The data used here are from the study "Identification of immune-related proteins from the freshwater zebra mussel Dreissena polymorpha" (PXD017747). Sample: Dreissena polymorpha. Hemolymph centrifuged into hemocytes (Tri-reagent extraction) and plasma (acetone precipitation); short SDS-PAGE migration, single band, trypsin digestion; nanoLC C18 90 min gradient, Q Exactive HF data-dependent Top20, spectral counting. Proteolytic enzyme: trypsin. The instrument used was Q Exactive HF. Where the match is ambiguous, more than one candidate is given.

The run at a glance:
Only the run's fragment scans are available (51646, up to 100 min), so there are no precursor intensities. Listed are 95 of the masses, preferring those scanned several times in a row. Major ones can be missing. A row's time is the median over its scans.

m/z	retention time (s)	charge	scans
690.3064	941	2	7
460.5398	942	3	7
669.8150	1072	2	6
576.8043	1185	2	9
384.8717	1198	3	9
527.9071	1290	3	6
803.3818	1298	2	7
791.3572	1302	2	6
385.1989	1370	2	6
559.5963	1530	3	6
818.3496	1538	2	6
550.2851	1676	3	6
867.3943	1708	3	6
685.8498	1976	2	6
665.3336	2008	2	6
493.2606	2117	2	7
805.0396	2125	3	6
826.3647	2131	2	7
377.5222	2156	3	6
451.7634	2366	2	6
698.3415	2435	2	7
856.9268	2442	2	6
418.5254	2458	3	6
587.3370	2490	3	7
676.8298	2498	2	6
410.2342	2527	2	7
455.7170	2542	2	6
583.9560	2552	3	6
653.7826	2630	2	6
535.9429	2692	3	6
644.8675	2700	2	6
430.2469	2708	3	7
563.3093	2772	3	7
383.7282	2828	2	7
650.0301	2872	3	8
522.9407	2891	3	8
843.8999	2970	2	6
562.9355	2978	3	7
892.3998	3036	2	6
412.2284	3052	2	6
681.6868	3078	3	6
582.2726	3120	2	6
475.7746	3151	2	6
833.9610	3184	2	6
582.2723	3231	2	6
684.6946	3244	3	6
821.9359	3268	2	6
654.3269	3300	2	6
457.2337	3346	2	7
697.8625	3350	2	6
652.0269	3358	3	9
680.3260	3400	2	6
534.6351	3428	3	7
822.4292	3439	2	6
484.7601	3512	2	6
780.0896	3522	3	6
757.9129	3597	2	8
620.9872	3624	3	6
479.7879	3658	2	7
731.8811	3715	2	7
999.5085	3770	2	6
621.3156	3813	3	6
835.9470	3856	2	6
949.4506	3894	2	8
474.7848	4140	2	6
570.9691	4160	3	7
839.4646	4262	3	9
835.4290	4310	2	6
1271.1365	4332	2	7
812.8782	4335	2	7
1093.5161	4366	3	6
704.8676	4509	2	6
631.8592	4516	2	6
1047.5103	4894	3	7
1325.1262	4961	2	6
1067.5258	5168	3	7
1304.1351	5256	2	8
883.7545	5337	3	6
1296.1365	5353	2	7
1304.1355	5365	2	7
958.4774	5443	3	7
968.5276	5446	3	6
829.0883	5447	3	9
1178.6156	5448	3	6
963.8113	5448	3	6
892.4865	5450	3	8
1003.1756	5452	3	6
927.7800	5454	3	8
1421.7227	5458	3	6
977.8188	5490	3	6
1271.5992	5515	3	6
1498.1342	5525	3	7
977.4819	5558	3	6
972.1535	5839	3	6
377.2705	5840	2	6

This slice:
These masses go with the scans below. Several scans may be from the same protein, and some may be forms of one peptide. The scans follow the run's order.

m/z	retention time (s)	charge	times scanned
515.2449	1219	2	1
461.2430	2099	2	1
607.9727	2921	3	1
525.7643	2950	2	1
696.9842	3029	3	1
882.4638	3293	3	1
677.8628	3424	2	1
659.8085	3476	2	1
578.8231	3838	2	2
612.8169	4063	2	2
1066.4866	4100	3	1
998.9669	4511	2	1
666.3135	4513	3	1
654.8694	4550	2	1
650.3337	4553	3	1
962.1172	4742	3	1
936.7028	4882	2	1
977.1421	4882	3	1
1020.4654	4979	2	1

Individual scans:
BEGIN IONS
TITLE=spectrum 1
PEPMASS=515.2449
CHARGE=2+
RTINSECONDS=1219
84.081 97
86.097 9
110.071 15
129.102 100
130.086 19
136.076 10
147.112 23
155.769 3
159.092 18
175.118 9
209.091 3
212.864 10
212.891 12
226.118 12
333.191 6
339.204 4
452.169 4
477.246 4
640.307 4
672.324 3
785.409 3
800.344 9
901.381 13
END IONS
Peak labels: 84.08 (K-NH3 immonium), 129.10 (y1-H2O), 130.09 (y1-NH3), 136.08 (Y immonium), 147.11 (y1), 159.09 (W immonium), 333.19 (y2), 477.25 (y4), 640.31 (y5), 800.34 (y6), 901.38 (y7)
Best match: KTC[Carbamidomethyl]YSGWK (99%)

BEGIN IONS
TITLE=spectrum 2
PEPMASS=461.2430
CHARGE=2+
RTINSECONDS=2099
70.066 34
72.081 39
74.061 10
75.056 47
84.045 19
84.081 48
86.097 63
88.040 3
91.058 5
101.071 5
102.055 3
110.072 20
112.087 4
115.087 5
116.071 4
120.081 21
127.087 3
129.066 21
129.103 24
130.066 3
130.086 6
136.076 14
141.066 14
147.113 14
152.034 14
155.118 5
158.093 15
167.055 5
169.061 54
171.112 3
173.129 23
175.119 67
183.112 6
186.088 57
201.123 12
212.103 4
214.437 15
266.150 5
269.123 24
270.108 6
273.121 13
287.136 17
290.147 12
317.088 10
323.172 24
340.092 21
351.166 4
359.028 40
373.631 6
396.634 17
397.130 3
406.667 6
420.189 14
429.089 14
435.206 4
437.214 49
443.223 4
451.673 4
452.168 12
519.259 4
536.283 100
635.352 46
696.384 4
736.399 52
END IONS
Peak labels: 72.08 (V immonium), 74.06 (T immonium), 84.05 (Q-NH3 immonium), 88.04 (D immonium), 101.07 (Q immonium), 112.09 (R-NH3 immonium), 120.08 (F immonium), 158.09 (a2), 169.06 (b2-NH3), 173.13 (int. TV-CO), 175.12 (y1), 183.11 (int. TV-H2O), 186.09 (b2), 201.12 (int. TV), 269.12 (b3-H2O), 270.11 (b3-NH3), 273.12 (y2-NH3), 287.14 (b3), 290.15 (y2), 420.19 (y3-NH3), 437.21 (y3), 519.26 (y4-NH3), 536.28 (y4), 635.35 (y5), 736.40 (y6)
Best match: GQTVVFDR (99%)

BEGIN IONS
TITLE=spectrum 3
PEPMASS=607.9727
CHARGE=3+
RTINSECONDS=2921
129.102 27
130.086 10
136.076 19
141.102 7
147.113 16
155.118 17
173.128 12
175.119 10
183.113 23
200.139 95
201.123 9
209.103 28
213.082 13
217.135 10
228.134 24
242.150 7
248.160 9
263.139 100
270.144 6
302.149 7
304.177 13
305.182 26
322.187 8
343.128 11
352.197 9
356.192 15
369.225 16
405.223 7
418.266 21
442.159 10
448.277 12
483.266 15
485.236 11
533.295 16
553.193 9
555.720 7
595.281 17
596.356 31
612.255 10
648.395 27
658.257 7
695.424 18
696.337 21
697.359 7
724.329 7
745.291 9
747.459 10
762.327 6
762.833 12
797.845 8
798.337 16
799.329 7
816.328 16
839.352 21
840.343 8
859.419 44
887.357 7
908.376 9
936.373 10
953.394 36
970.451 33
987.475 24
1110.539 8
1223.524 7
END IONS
Peak labels: 129.10 (y1-H2O), 130.09 (y1-NH3), 147.11 (y1), 248.16 (y2), 448.28 (y4), 648.40 (y6), 658.26 (b6), 745.29 (b7), 747.46 (y7), 816.33 (b8), 859.42 (y17-NH3²⁺), 887.36 (b9)
Best match: SGHNFDSAASTVTVSLTK (99%)

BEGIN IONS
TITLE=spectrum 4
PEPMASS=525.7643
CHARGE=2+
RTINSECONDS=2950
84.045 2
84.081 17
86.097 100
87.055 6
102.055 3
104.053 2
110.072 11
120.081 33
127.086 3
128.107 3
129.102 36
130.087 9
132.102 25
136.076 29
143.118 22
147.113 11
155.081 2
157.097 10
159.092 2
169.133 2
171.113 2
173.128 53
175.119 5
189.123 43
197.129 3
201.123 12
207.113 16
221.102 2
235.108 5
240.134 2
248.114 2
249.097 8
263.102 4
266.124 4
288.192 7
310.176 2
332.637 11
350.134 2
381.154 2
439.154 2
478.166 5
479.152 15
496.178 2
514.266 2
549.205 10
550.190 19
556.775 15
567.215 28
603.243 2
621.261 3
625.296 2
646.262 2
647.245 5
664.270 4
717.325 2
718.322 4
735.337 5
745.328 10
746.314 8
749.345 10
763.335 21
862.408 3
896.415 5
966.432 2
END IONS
Peak labels: 84.05 (Q-NH3 immonium), 86.10 (L/I immonium), 110.07 (H immonium), 129.10 (int. VG-CO), 132.10 (y1), 157.10 (int. VG), 169.13 (int. PV-CO), 171.11 (y2-H2O), 189.12 (y2), 197.13 (int. PV), 248.11 (b2-H2O), 249.10 (b2-NH3), 266.12 (b2), 288.19 (y3), 332.64 (b6²⁺), 381.15 (b3), 439.15 (int. HDDA), 478.17 (b4-H2O), 479.15 (b4-NH3), 496.18 (b4), 549.21 (b5-H2O), 550.19 (b5-NH3), 567.22 (b5), 646.26 (b6-H2O), 647.25 (b6-NH3), 664.27 (b6), 735.34 (a7), 745.33 (b7-H2O), 746.31 (b7-NH3), 763.34 (b7), 862.41 (b8)
Best match: QHDDAPVVGL (99%)

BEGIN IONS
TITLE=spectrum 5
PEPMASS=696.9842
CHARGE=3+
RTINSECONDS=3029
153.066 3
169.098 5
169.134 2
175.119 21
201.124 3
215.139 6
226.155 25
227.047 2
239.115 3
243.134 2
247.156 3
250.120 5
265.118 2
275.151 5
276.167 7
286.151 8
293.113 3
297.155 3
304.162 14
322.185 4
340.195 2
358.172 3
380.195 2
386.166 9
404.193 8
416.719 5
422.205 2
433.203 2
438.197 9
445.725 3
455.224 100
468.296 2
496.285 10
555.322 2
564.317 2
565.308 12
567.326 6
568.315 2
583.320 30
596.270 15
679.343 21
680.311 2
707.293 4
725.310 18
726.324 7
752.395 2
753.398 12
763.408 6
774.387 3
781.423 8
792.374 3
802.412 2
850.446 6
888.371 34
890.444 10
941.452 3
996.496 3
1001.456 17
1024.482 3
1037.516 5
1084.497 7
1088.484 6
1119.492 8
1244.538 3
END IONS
Peak labels: 175.12 (y1), 286.15 (b2), 304.16 (y2), 433.20 (y3), 468.30 (a4), 496.29 (b4), 555.32 (a5), 565.31 (b5-H2O), 583.32 (b5), 596.27 (y4), 707.29 (y5-H2O), 725.31 (y5), 763.41 (b7-H2O), 781.42 (b7), 888.37 (y6), 941.45 (b8), 1001.46 (y7), 1024.48 (b9-CH4SO), 1084.50 (y8-CH4SO), 1088.48 (b9)
Best match: REPLSPTC[Carbamidomethyl]M[Oxidation]LYEYEER (99%)

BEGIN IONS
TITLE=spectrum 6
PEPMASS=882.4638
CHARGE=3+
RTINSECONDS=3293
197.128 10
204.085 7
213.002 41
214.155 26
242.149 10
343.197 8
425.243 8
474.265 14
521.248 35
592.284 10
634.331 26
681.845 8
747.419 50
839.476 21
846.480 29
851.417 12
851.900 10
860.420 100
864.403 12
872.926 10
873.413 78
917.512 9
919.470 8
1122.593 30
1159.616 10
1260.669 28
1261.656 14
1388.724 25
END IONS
Peak labels: -
Best match: no confident match

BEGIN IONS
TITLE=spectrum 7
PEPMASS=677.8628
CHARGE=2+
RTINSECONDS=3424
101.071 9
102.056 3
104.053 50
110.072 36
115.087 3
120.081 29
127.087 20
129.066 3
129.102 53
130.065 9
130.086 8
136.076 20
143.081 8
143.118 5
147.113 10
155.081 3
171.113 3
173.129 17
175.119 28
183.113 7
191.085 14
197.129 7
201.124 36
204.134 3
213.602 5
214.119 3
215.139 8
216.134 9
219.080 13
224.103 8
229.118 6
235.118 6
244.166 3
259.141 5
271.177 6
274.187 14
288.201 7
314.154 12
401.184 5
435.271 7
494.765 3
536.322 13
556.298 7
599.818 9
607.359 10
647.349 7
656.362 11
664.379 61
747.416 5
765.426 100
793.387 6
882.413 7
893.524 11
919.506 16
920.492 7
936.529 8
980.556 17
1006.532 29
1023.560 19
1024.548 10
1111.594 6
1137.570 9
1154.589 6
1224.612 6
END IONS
Peak labels: 101.07 (int. GA-CO), 104.05 (M immonium), 120.08 (F immonium), 129.07 (int. GA), 173.13 (a2), 175.12 (y1), 183.11 (b2-H2O), 191.09 (int. SM-CO), 201.12 (b2), 219.08 (int. SM), 259.14 (int. SK[Carbamyl]), 271.18 (y2-NH3), 288.20 (y2), 314.15 (b3-H2O), 401.18 (b4-H2O), 435.27 (y3), 536.32 (y4), 607.36 (y5), 647.35 (y6-NH3), 664.38 (y6), 747.42 (y7-H2O), 765.43 (y7), 919.51 (y8-NH3), 936.53 (y8), 1006.53 (y9-NH3), 1023.56 (y9), 1137.57 (y10-NH3), 1154.59 (y10), 1224.61 (y11-NH3)
Best match: LSMSK[Carbamyl]TGATFIR (90%)

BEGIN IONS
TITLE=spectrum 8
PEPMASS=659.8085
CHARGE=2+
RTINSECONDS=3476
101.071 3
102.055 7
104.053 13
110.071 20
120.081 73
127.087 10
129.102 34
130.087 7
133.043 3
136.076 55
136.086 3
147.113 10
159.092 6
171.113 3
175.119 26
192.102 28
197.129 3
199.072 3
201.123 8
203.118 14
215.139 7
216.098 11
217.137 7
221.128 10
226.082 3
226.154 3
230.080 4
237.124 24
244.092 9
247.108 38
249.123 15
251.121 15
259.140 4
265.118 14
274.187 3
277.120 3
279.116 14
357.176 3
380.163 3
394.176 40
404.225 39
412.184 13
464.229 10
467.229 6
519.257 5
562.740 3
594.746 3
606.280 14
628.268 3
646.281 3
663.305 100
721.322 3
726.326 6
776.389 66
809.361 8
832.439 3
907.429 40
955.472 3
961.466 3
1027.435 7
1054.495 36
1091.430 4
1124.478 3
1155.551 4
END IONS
Peak labels: 104.05 (M immonium), 120.08 (F immonium), 136.08 (Y immonium), 171.11 (int. IG), 175.12 (y1), 221.13 (int. TF-CO), 237.12 (a2), 244.09 (int. DGA), 247.11 (b2-H2O), 249.12 (int. TF), 251.12 (int. FM-CO), 259.14 (y2-NH3), 265.12 (b2), 279.12 (int. FM), 380.16 (int. TFM), 394.18 (b3-H2O), 404.23 (y4), 412.18 (b3), 519.26 (y5), 606.28 (y6), 646.28 (y7-NH3), 663.31 (y7), 776.39 (y8), 907.43 (y9), 1054.50 (y10), 1155.55 (y11)
Best match: YTFMIGSDGATR (99%)

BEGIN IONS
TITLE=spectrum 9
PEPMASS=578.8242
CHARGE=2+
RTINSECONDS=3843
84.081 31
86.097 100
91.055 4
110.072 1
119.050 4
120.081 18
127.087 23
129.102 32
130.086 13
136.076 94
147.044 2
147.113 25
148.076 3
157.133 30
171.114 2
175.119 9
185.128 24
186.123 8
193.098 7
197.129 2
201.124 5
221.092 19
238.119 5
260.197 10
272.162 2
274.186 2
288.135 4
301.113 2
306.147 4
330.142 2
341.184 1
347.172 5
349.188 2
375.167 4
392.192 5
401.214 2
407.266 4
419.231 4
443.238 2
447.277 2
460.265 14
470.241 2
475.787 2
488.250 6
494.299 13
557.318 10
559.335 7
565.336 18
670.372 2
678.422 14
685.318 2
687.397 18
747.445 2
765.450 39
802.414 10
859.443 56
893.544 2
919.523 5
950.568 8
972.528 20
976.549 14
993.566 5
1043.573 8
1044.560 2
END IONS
Peak labels: 86.10 (L/I immonium), 157.13 (a2), 175.12 (y1), 185.13 (b2), 274.19 (y2), 301.11 (int. GDQ), 443.24 (y3-NH3), 460.27 (y3), 559.34 (y4), 670.37 (y5-NH3), 687.40 (y5), 802.41 (y6), 859.44 (y7), 972.53 (y8), 1043.57 (y9)
Best match: LAIGDQVWVR (90%)

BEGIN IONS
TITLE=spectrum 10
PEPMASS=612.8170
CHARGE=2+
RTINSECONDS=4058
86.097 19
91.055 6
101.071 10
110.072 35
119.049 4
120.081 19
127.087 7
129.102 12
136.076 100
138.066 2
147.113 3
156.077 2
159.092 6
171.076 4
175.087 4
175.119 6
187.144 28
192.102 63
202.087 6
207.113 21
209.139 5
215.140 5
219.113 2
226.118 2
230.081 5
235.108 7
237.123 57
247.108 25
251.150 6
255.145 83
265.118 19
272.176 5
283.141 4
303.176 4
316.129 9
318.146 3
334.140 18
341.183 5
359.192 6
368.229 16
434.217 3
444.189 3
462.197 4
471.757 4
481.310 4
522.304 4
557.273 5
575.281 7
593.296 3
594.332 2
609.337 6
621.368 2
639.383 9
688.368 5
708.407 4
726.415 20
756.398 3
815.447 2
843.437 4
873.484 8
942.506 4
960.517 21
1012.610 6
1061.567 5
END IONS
Peak labels: 86.10 (L/I immonium), 110.07 (H immonium), 120.08 (F immonium), 136.08 (Y immonium), 187.14 (int. TL-CO), 207.11 (int. SF-CO), 215.14 (int. TL), 235.11 (int. SF), 237.12 (a2), 247.11 (b2-H2O), 251.15 (int. IH), 255.15 (y2), 265.12 (b2), 334.14 (b3-H2O), 359.19 (int. SGTL), 368.23 (y3), 471.76 (y9-H2O²⁺), 481.31 (y4), 621.37 (y6-H2O), 639.38 (y6), 708.41 (y7-H2O), 726.42 (y7), 873.48 (y8), 942.51 (y9-H2O), 960.52 (y9), 1061.57 (y10)
Best match: YTSFSGTLIHV (99%)

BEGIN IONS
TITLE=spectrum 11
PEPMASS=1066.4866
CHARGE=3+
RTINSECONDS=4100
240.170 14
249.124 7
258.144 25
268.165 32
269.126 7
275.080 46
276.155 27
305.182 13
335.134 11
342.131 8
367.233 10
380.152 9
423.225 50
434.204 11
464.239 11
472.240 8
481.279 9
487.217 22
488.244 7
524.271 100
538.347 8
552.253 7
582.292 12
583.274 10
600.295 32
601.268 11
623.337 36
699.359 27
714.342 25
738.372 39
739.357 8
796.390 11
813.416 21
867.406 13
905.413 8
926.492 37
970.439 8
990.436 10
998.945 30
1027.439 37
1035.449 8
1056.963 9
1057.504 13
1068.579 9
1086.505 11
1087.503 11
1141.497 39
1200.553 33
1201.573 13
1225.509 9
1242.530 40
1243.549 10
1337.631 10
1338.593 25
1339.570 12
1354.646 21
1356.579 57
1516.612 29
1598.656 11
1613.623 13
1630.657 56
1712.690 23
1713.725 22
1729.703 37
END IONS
Peak labels: -
Best match: none found
Part of the spectrum fits: VLSGDQVNLC[Carbamidomethyl]NPGIVNC[Carbamidomethyl]NTNC[Carbamidomethyl]EDVTFEK, 3+, precursor 1066.15. Ions: 276.16 (y2), 423.23 (y3), 472.24 (b5), 524.27 (y4), 600.30 (b6), 623.34 (y5), 867.41 (y7), 926.49 (b9), 1027.44 (y8), 1242.53 (y10), 1354.65 (b13), 1356.58 (y11), 1516.61 (y12), 1630.66 (y13)

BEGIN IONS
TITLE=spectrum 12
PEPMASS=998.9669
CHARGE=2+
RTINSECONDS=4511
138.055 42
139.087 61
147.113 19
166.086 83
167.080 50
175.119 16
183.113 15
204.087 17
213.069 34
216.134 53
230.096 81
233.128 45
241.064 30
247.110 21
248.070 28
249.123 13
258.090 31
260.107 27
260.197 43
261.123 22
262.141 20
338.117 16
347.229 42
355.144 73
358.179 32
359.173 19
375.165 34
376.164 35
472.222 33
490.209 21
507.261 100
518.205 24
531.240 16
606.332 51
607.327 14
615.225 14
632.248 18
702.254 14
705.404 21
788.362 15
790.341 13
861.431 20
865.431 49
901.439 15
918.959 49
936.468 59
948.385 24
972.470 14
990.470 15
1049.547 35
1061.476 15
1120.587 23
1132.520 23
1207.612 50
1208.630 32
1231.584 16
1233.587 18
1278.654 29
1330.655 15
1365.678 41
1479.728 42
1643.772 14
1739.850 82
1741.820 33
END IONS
Peak labels: 216.13 (int. SK), 230.10 (a2), 233.13 (int. PY-CO), 248.07 (int. C[Carbamidomethyl]S), 258.09 (b2), 260.11 (int. C[Carbamidomethyl]V), 260.20 (y2), 261.12 (int. PY), 347.23 (y3), 355.14 (b3), 358.18 (int. PPY), 359.17 (int. C[Carbamidomethyl]VV), 375.17 (int. PYN), 376.16 (int. C[Carbamidomethyl]SK), 472.22 (int. PPYN), 490.21 (a4), 507.26 (y4), 518.21 (b4), 606.33 (y5), 615.23 (b5-NH3), 632.25 (b5), 702.25 (b6-NH3), 705.40 (y6), 861.43 (y16-H2O²⁺), 865.43 (y7), 918.96 (y17²⁺), 936.47 (y8), 948.39 (b9), 990.47 (prec-NH3²⁺), 1049.55 (y9), 1061.48 (b10), 1120.59 (y10), 1132.52 (b11), 1207.61 (y11), 1278.65 (y12), 1365.68 (y13), 1479.73 (y14), 1739.85 (y16)
Best match: C[Carbamidomethyl]PPYNSASALAC[Carbamidomethyl]VVC[Carbamidomethyl]SKI (99%)

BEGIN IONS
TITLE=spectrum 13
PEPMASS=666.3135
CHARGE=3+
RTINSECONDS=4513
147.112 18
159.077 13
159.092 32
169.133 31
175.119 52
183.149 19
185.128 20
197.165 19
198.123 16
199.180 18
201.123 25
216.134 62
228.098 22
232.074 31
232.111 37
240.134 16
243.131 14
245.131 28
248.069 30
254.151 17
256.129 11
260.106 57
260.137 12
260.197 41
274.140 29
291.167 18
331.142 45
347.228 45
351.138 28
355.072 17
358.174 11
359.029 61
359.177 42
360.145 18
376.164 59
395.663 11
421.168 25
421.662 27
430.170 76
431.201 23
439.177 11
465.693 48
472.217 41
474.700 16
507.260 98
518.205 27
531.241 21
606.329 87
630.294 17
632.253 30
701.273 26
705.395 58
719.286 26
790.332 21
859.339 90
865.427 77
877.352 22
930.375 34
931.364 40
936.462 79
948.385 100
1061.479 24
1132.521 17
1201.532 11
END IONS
The same neutral mass as scan 12, in a different charge state and at about the same time. Shared peaks include scan 12's b11, y2, y3, y4, y5, y6, y7 and y8.
Peak labels: 159.08 (int. SA), 185.13 (int. AL), 198.12 (int. SK-H2O), 216.13 (int. SK), 232.07 (int. AC[Carbamidomethyl]), 232.11 (int. C[Carbamidomethyl]V-CO), 245.13 (y4-H2O²⁺), 248.07 (int. C[Carbamidomethyl]S), 260.11 (int. C[Carbamidomethyl]V), 260.20 (y2), 331.14 (int. AC[Carbamidomethyl]V), 347.23 (y3), 358.17 (int. PPY), 359.18 (int. C[Carbamidomethyl]VV), 376.16 (int. C[Carbamidomethyl]SK), 472.22 (int. PPYN), 507.26 (y4), 518.21 (b4), 606.33 (y5), 632.25 (b5), 701.27 (b6-H2O), 705.40 (y6), 719.29 (b6), 790.33 (b7), 859.34 (b8-H2O), 865.43 (y7), 877.35 (b8), 930.38 (b9-H2O), 931.36 (b9-NH3), 936.46 (y8), 948.39 (b9), 1061.48 (b10), 1132.52 (b11)
Best match: C[Carbamidomethyl]PPYNSASALAC[Carbamidomethyl]VVC[Carbamidomethyl]SKI (95%)

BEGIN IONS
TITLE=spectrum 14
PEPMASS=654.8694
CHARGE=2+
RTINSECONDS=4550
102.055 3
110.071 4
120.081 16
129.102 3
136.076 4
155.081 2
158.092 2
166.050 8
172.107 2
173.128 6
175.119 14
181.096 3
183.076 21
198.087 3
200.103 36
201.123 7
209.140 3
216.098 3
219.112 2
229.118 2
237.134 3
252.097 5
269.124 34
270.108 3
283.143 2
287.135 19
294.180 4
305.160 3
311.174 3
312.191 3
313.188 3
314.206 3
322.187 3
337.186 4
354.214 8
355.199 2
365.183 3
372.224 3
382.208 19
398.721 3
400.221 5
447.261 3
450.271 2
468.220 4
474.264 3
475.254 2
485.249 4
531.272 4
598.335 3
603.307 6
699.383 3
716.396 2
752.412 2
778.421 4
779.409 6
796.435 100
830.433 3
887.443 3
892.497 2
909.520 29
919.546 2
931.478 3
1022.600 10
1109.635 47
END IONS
Peak labels: 120.08 (F immonium), 136.08 (Y immonium), 158.09 (y1-NH3), 172.11 (a2), 173.13 (int. SI-CO), 175.12 (y1), 183.08 (b2-NH3), 198.09 (int. QS-H2O), 200.10 (b2), 201.12 (int. SI), 216.10 (int. QS), 269.12 (b3-H2O), 270.11 (b3-NH3), 287.14 (b3), 294.18 (int. IPT-H2O), 305.16 (y2-NH3), 312.19 (int. IPT), 314.21 (int. SII), 322.19 (y2), 372.22 (a4), 382.21 (b4-H2O), 398.72 (y6²⁺), 400.22 (b4), 468.22 (y3-NH3), 475.25 (int. PTIY), 485.25 (y3), 598.34 (y4), 699.38 (y5), 778.42 (y6-H2O), 779.41 (y6-NH3), 796.44 (y6), 892.50 (y7-NH3), 909.52 (y7), 1022.60 (y8), 1109.64 (y9)
Best match: AQSIIPTIYFR (99%)
Likely co-fragmented peptide: HVFFINEFTNIEAVER, 3+, precursor 655.67. Ions: 237.13 (b2), 474.26 (y4), 531.27 (b4), 603.31 (y5), 716.40 (y6), 830.43 (y7), 887.44 (b7), 931.48 (y8)

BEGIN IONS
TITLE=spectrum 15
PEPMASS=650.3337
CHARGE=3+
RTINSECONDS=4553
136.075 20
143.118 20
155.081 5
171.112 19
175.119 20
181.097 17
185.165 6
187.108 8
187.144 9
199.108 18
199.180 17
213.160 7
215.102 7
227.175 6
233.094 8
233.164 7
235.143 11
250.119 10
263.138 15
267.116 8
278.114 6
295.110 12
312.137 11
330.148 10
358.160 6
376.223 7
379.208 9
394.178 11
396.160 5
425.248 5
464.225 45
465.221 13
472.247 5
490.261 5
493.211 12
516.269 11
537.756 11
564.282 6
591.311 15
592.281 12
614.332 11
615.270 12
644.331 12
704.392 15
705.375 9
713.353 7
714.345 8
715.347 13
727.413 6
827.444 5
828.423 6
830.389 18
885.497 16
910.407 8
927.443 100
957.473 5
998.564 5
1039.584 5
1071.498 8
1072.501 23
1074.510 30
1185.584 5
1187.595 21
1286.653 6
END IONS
Peak labels: 136.08 (Y immonium), 143.12 (a2), 155.08 (int. PG), 171.11 (b2), 175.12 (y1), 181.10 (int. PT-H2O), 185.17 (int. VL-CO), 199.11 (int. PT), 213.16 (int. VL), 233.09 (int. TM), 235.14 (int. YV-CO), 263.14 (int. YV), 267.12 (int. MY-CO), 295.11 (int. MY), 312.14 (int. PTM-H2O), 330.15 (int. PTM), 376.22 (int. YVL), 379.21 (y3), 394.18 (int. MYV), 396.16 (int. TMY), 464.23 (y8²⁺), 493.21 (int. PTMY), 516.27 (y4), 537.76 (y9²⁺), 592.28 (int. PTMYV), 644.33 (y5), 830.39 (y7), 910.41 (y8-NH3), 927.44 (y8), 1074.51 (y9), 1187.60 (y10), 1286.65 (y11)
Best match: GLPTMYVLFPGEQHGFR (90%)

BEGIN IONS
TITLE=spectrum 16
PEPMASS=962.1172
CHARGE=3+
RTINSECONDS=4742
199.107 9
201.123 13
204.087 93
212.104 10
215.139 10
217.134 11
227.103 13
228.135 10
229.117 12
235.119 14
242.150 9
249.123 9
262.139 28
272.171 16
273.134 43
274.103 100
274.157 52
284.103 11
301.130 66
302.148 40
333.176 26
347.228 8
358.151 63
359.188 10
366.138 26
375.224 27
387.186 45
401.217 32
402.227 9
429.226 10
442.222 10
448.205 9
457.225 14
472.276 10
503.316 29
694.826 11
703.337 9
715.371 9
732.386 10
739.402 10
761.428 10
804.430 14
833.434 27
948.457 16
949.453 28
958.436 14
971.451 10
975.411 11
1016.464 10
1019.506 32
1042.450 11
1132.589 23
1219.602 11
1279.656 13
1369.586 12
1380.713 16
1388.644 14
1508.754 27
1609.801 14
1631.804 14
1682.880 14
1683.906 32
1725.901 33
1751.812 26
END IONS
Peak labels: 273.13 (a2), 274.10 (int. DTG), 284.10 (b2-NH3), 301.13 (b2), 333.18 (y3), 358.15 (b3), 429.23 (a4), 448.21 (y4), 457.23 (b4), 715.37 (y7-NH3), 732.39 (y7), 833.43 (y8), 948.46 (y9), 1019.51 (y10), 1132.59 (y11), 1279.66 (y12), 1380.71 (y13), 1508.75 (y15), 1609.80 (y16), 1751.81 (y17-H2O)
Best match: NWGVLDLDDSC[Carbamidomethyl]TGATFLADTGKVDGEK (99%)

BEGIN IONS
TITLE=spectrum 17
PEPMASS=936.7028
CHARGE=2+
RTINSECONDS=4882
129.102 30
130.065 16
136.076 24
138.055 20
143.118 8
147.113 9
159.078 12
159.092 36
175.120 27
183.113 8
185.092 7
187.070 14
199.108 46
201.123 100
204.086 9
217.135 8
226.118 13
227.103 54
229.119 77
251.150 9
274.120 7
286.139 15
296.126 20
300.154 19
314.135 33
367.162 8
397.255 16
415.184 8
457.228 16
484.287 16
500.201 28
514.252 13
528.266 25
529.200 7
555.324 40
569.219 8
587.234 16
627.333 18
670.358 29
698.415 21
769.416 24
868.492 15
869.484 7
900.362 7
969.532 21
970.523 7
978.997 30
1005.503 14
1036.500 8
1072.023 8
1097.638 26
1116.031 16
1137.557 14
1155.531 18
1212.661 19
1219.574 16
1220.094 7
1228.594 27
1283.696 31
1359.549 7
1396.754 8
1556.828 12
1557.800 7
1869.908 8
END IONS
Peak labels: -
Best match: no confident match

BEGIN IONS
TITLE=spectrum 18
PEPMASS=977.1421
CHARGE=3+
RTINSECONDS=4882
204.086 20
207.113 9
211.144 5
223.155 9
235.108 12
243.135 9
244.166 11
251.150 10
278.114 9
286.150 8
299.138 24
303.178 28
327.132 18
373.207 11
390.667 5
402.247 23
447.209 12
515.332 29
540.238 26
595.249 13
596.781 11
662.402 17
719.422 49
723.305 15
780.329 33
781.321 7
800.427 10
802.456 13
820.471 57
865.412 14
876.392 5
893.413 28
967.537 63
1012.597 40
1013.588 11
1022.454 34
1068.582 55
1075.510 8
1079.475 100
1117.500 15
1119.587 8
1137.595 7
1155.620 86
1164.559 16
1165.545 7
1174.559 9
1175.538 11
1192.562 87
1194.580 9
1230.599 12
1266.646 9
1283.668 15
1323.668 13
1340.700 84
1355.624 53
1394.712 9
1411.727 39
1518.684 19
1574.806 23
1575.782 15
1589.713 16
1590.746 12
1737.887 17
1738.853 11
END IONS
Peak labels: 207.11 (int. YA-CO), 223.16 (a2), 235.11 (int. YA), 243.14 (int. LE), 251.15 (b2), 286.15 (y2-NH3), 299.14 (int. YY-CO), 303.18 (y2), 327.13 (int. YY), 390.67 (b7²⁺), 402.25 (y3), 447.21 (b8²⁺), 515.33 (y4), 540.24 (b10²⁺), 595.25 (b5), 596.78 (b11²⁺), 662.40 (y5), 719.42 (y6), 723.31 (b6), 780.33 (b7), 802.46 (y7-H2O), 820.47 (y7), 865.41 (a8), 876.39 (b8-NH3), 893.41 (b8), 967.54 (y8), 1022.45 (b9), 1068.58 (y9), 1079.48 (b10), 1137.60 (y10-H2O), 1155.62 (y10), 1164.56 (a11), 1174.56 (b11-H2O), 1175.54 (b11-NH3), 1192.56 (b11), 1266.65 (y11-NH3), 1283.67 (y11), 1323.67 (y12-NH3), 1340.70 (y12), 1355.62 (b12), 1394.71 (y13-NH3), 1411.73 (y13), 1518.68 (b13), 1574.81 (y14), 1589.71 (b14)
Best match: HIDNDQGLEGIYYAGQSTFTGFLVQR (99%)

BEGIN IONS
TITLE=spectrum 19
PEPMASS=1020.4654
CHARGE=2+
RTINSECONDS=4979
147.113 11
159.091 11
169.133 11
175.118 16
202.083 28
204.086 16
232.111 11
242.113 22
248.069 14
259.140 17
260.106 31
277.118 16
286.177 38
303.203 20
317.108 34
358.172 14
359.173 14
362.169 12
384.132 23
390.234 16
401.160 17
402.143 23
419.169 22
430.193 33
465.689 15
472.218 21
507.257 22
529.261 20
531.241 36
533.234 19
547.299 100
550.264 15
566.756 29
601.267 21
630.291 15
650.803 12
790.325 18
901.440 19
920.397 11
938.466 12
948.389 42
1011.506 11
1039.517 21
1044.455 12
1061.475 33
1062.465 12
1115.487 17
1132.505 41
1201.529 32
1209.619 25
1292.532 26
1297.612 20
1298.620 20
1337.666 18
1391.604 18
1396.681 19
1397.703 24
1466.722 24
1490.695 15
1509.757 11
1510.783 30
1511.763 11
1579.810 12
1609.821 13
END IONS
Relative to scan 12, this peptide measures about 43.00 Da heavier. Shared peaks include that scan's b9, b10 and b11. Shifted by that mass: that scan's y3 to 390.23, y4 to 550.26.
Peak labels: 286.18 (y2-NH3), 303.20 (y2), 359.17 (int. C[Carbamidomethyl]VV), 390.23 (y3), 401.16 (int. C[Carbamidomethyl]SK[Carbamyl]-H2O), 419.17 (int. C[Carbamidomethyl]SK[Carbamyl]), 472.22 (int. PPYN), 533.23 (y4-NH3), 550.26 (y4), 630.29 (int. PPYNSA), 790.33 (b7), 920.40 (a9), 948.39 (b9), 1044.46 (b10-NH3), 1061.48 (b10), 1115.49 (b11-NH3), 1132.51 (b11), 1292.53 (b12), 1391.60 (b13), 1490.70 (b14)
Best match: C[Carbamidomethyl]PPYNSASALAC[Carbamidomethyl]VVC[Carbamidomethyl]SK[Carbamyl]I (90%)

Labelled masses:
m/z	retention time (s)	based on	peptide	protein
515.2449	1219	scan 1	KTC[Carbamidomethyl]YSGWK	Uncharacterized protein (A0A9D4LA69)
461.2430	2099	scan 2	GQTVVFDR	C1q domain-containing protein (A0A9D4M417)
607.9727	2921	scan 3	SGHNFDSAASTVTVSLTK	C1q domain-containing protein (A0A9D4M417)
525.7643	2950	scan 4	QHDDAPVVGL	C1q domain-containing protein (A0A9D4M417)
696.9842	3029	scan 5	REPLSPTC[Carbamidomethyl]M[Oxidation]LYEYEER	C1q domain-containing protein (A0A9D4JB81)
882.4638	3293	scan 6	unknown	-
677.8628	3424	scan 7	LSMSK[Carbamyl]TGATFIR	Uncharacterized protein (A0A9D4LA69)
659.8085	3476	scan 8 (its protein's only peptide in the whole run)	YTFMIGSDGATR	Uncharacterized protein (A0A9D4CSJ1) (rests on one peptide)
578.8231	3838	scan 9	LAIGDQVWVR	C1q domain-containing protein (A0A9D4JB81)
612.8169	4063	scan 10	YTSFSGTLIHV	C1q domain-containing protein (A0A9D4JB81)
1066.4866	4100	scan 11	unknown	-
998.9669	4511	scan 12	C[Carbamidomethyl]PPYNSASALAC[Carbamidomethyl]VVC[Carbamidomethyl]SKI	Uncharacterized protein (A0A9D4LA69)
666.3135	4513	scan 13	C[Carbamidomethyl]PPYNSASALAC[Carbamidomethyl]VVC[Carbamidomethyl]SKI	Uncharacterized protein (A0A9D4LA69)
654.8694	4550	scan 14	AQSIIPTIYFR	C1q domain-containing protein (A0A9D4JB81)
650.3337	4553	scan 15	GLPTMYVLFPGEQHGFR	Peptidase S9 prolyl oligopeptidase catalytic domain-containing protein (A0A9D4R4M7)
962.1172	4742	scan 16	NWGVLDLDDSC[Carbamidomethyl]TGATFLADTGKVDGEK	Peptidase S9 prolyl oligopeptidase catalytic domain-containing protein (A0A9D4R4M7)
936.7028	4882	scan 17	unknown	-
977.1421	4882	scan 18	HIDNDQGLEGIYYAGQSTFTGFLVQR	C1q domain-containing protein (A0A9D4M417)
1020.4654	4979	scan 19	C[Carbamidomethyl]PPYNSASALAC[Carbamidomethyl]VVC[Carbamidomethyl]SK[Carbamyl]I	Uncharacterized protein (A0A9D4LA69)

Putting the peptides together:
- Scans 1, 7, 12, 13 and 19: 3 peptides of Uncharacterized protein (DPMN_096613, A0A9D4LA69). These scans cover residues 38-49, 144-151 and 206-223 of its 223 residues.
- Scans 2, 3, 4 and 18: 4 peptides of C1q domain-containing protein (DPMN_032099, A0A9D4M417). These scans cover residues 27-34, 97-114 and 122-157 of its 158 residues.
- Scans 5, 9, 10 and 14: 4 peptides of C1q domain-containing protein (DPMN_133673, A0A9D4JB81). These scans cover residues 21-36, 158-168, 257-266 and 280-290 of its 290 residues.
- Scans 15 and 16: 2 peptides of Peptidase S9 prolyl oligopeptidase catalytic domain-containing protein (DPMN_096337, A0A9D4R4M7). These scans cover residues 471-497 and 606-622 of its 659 residues.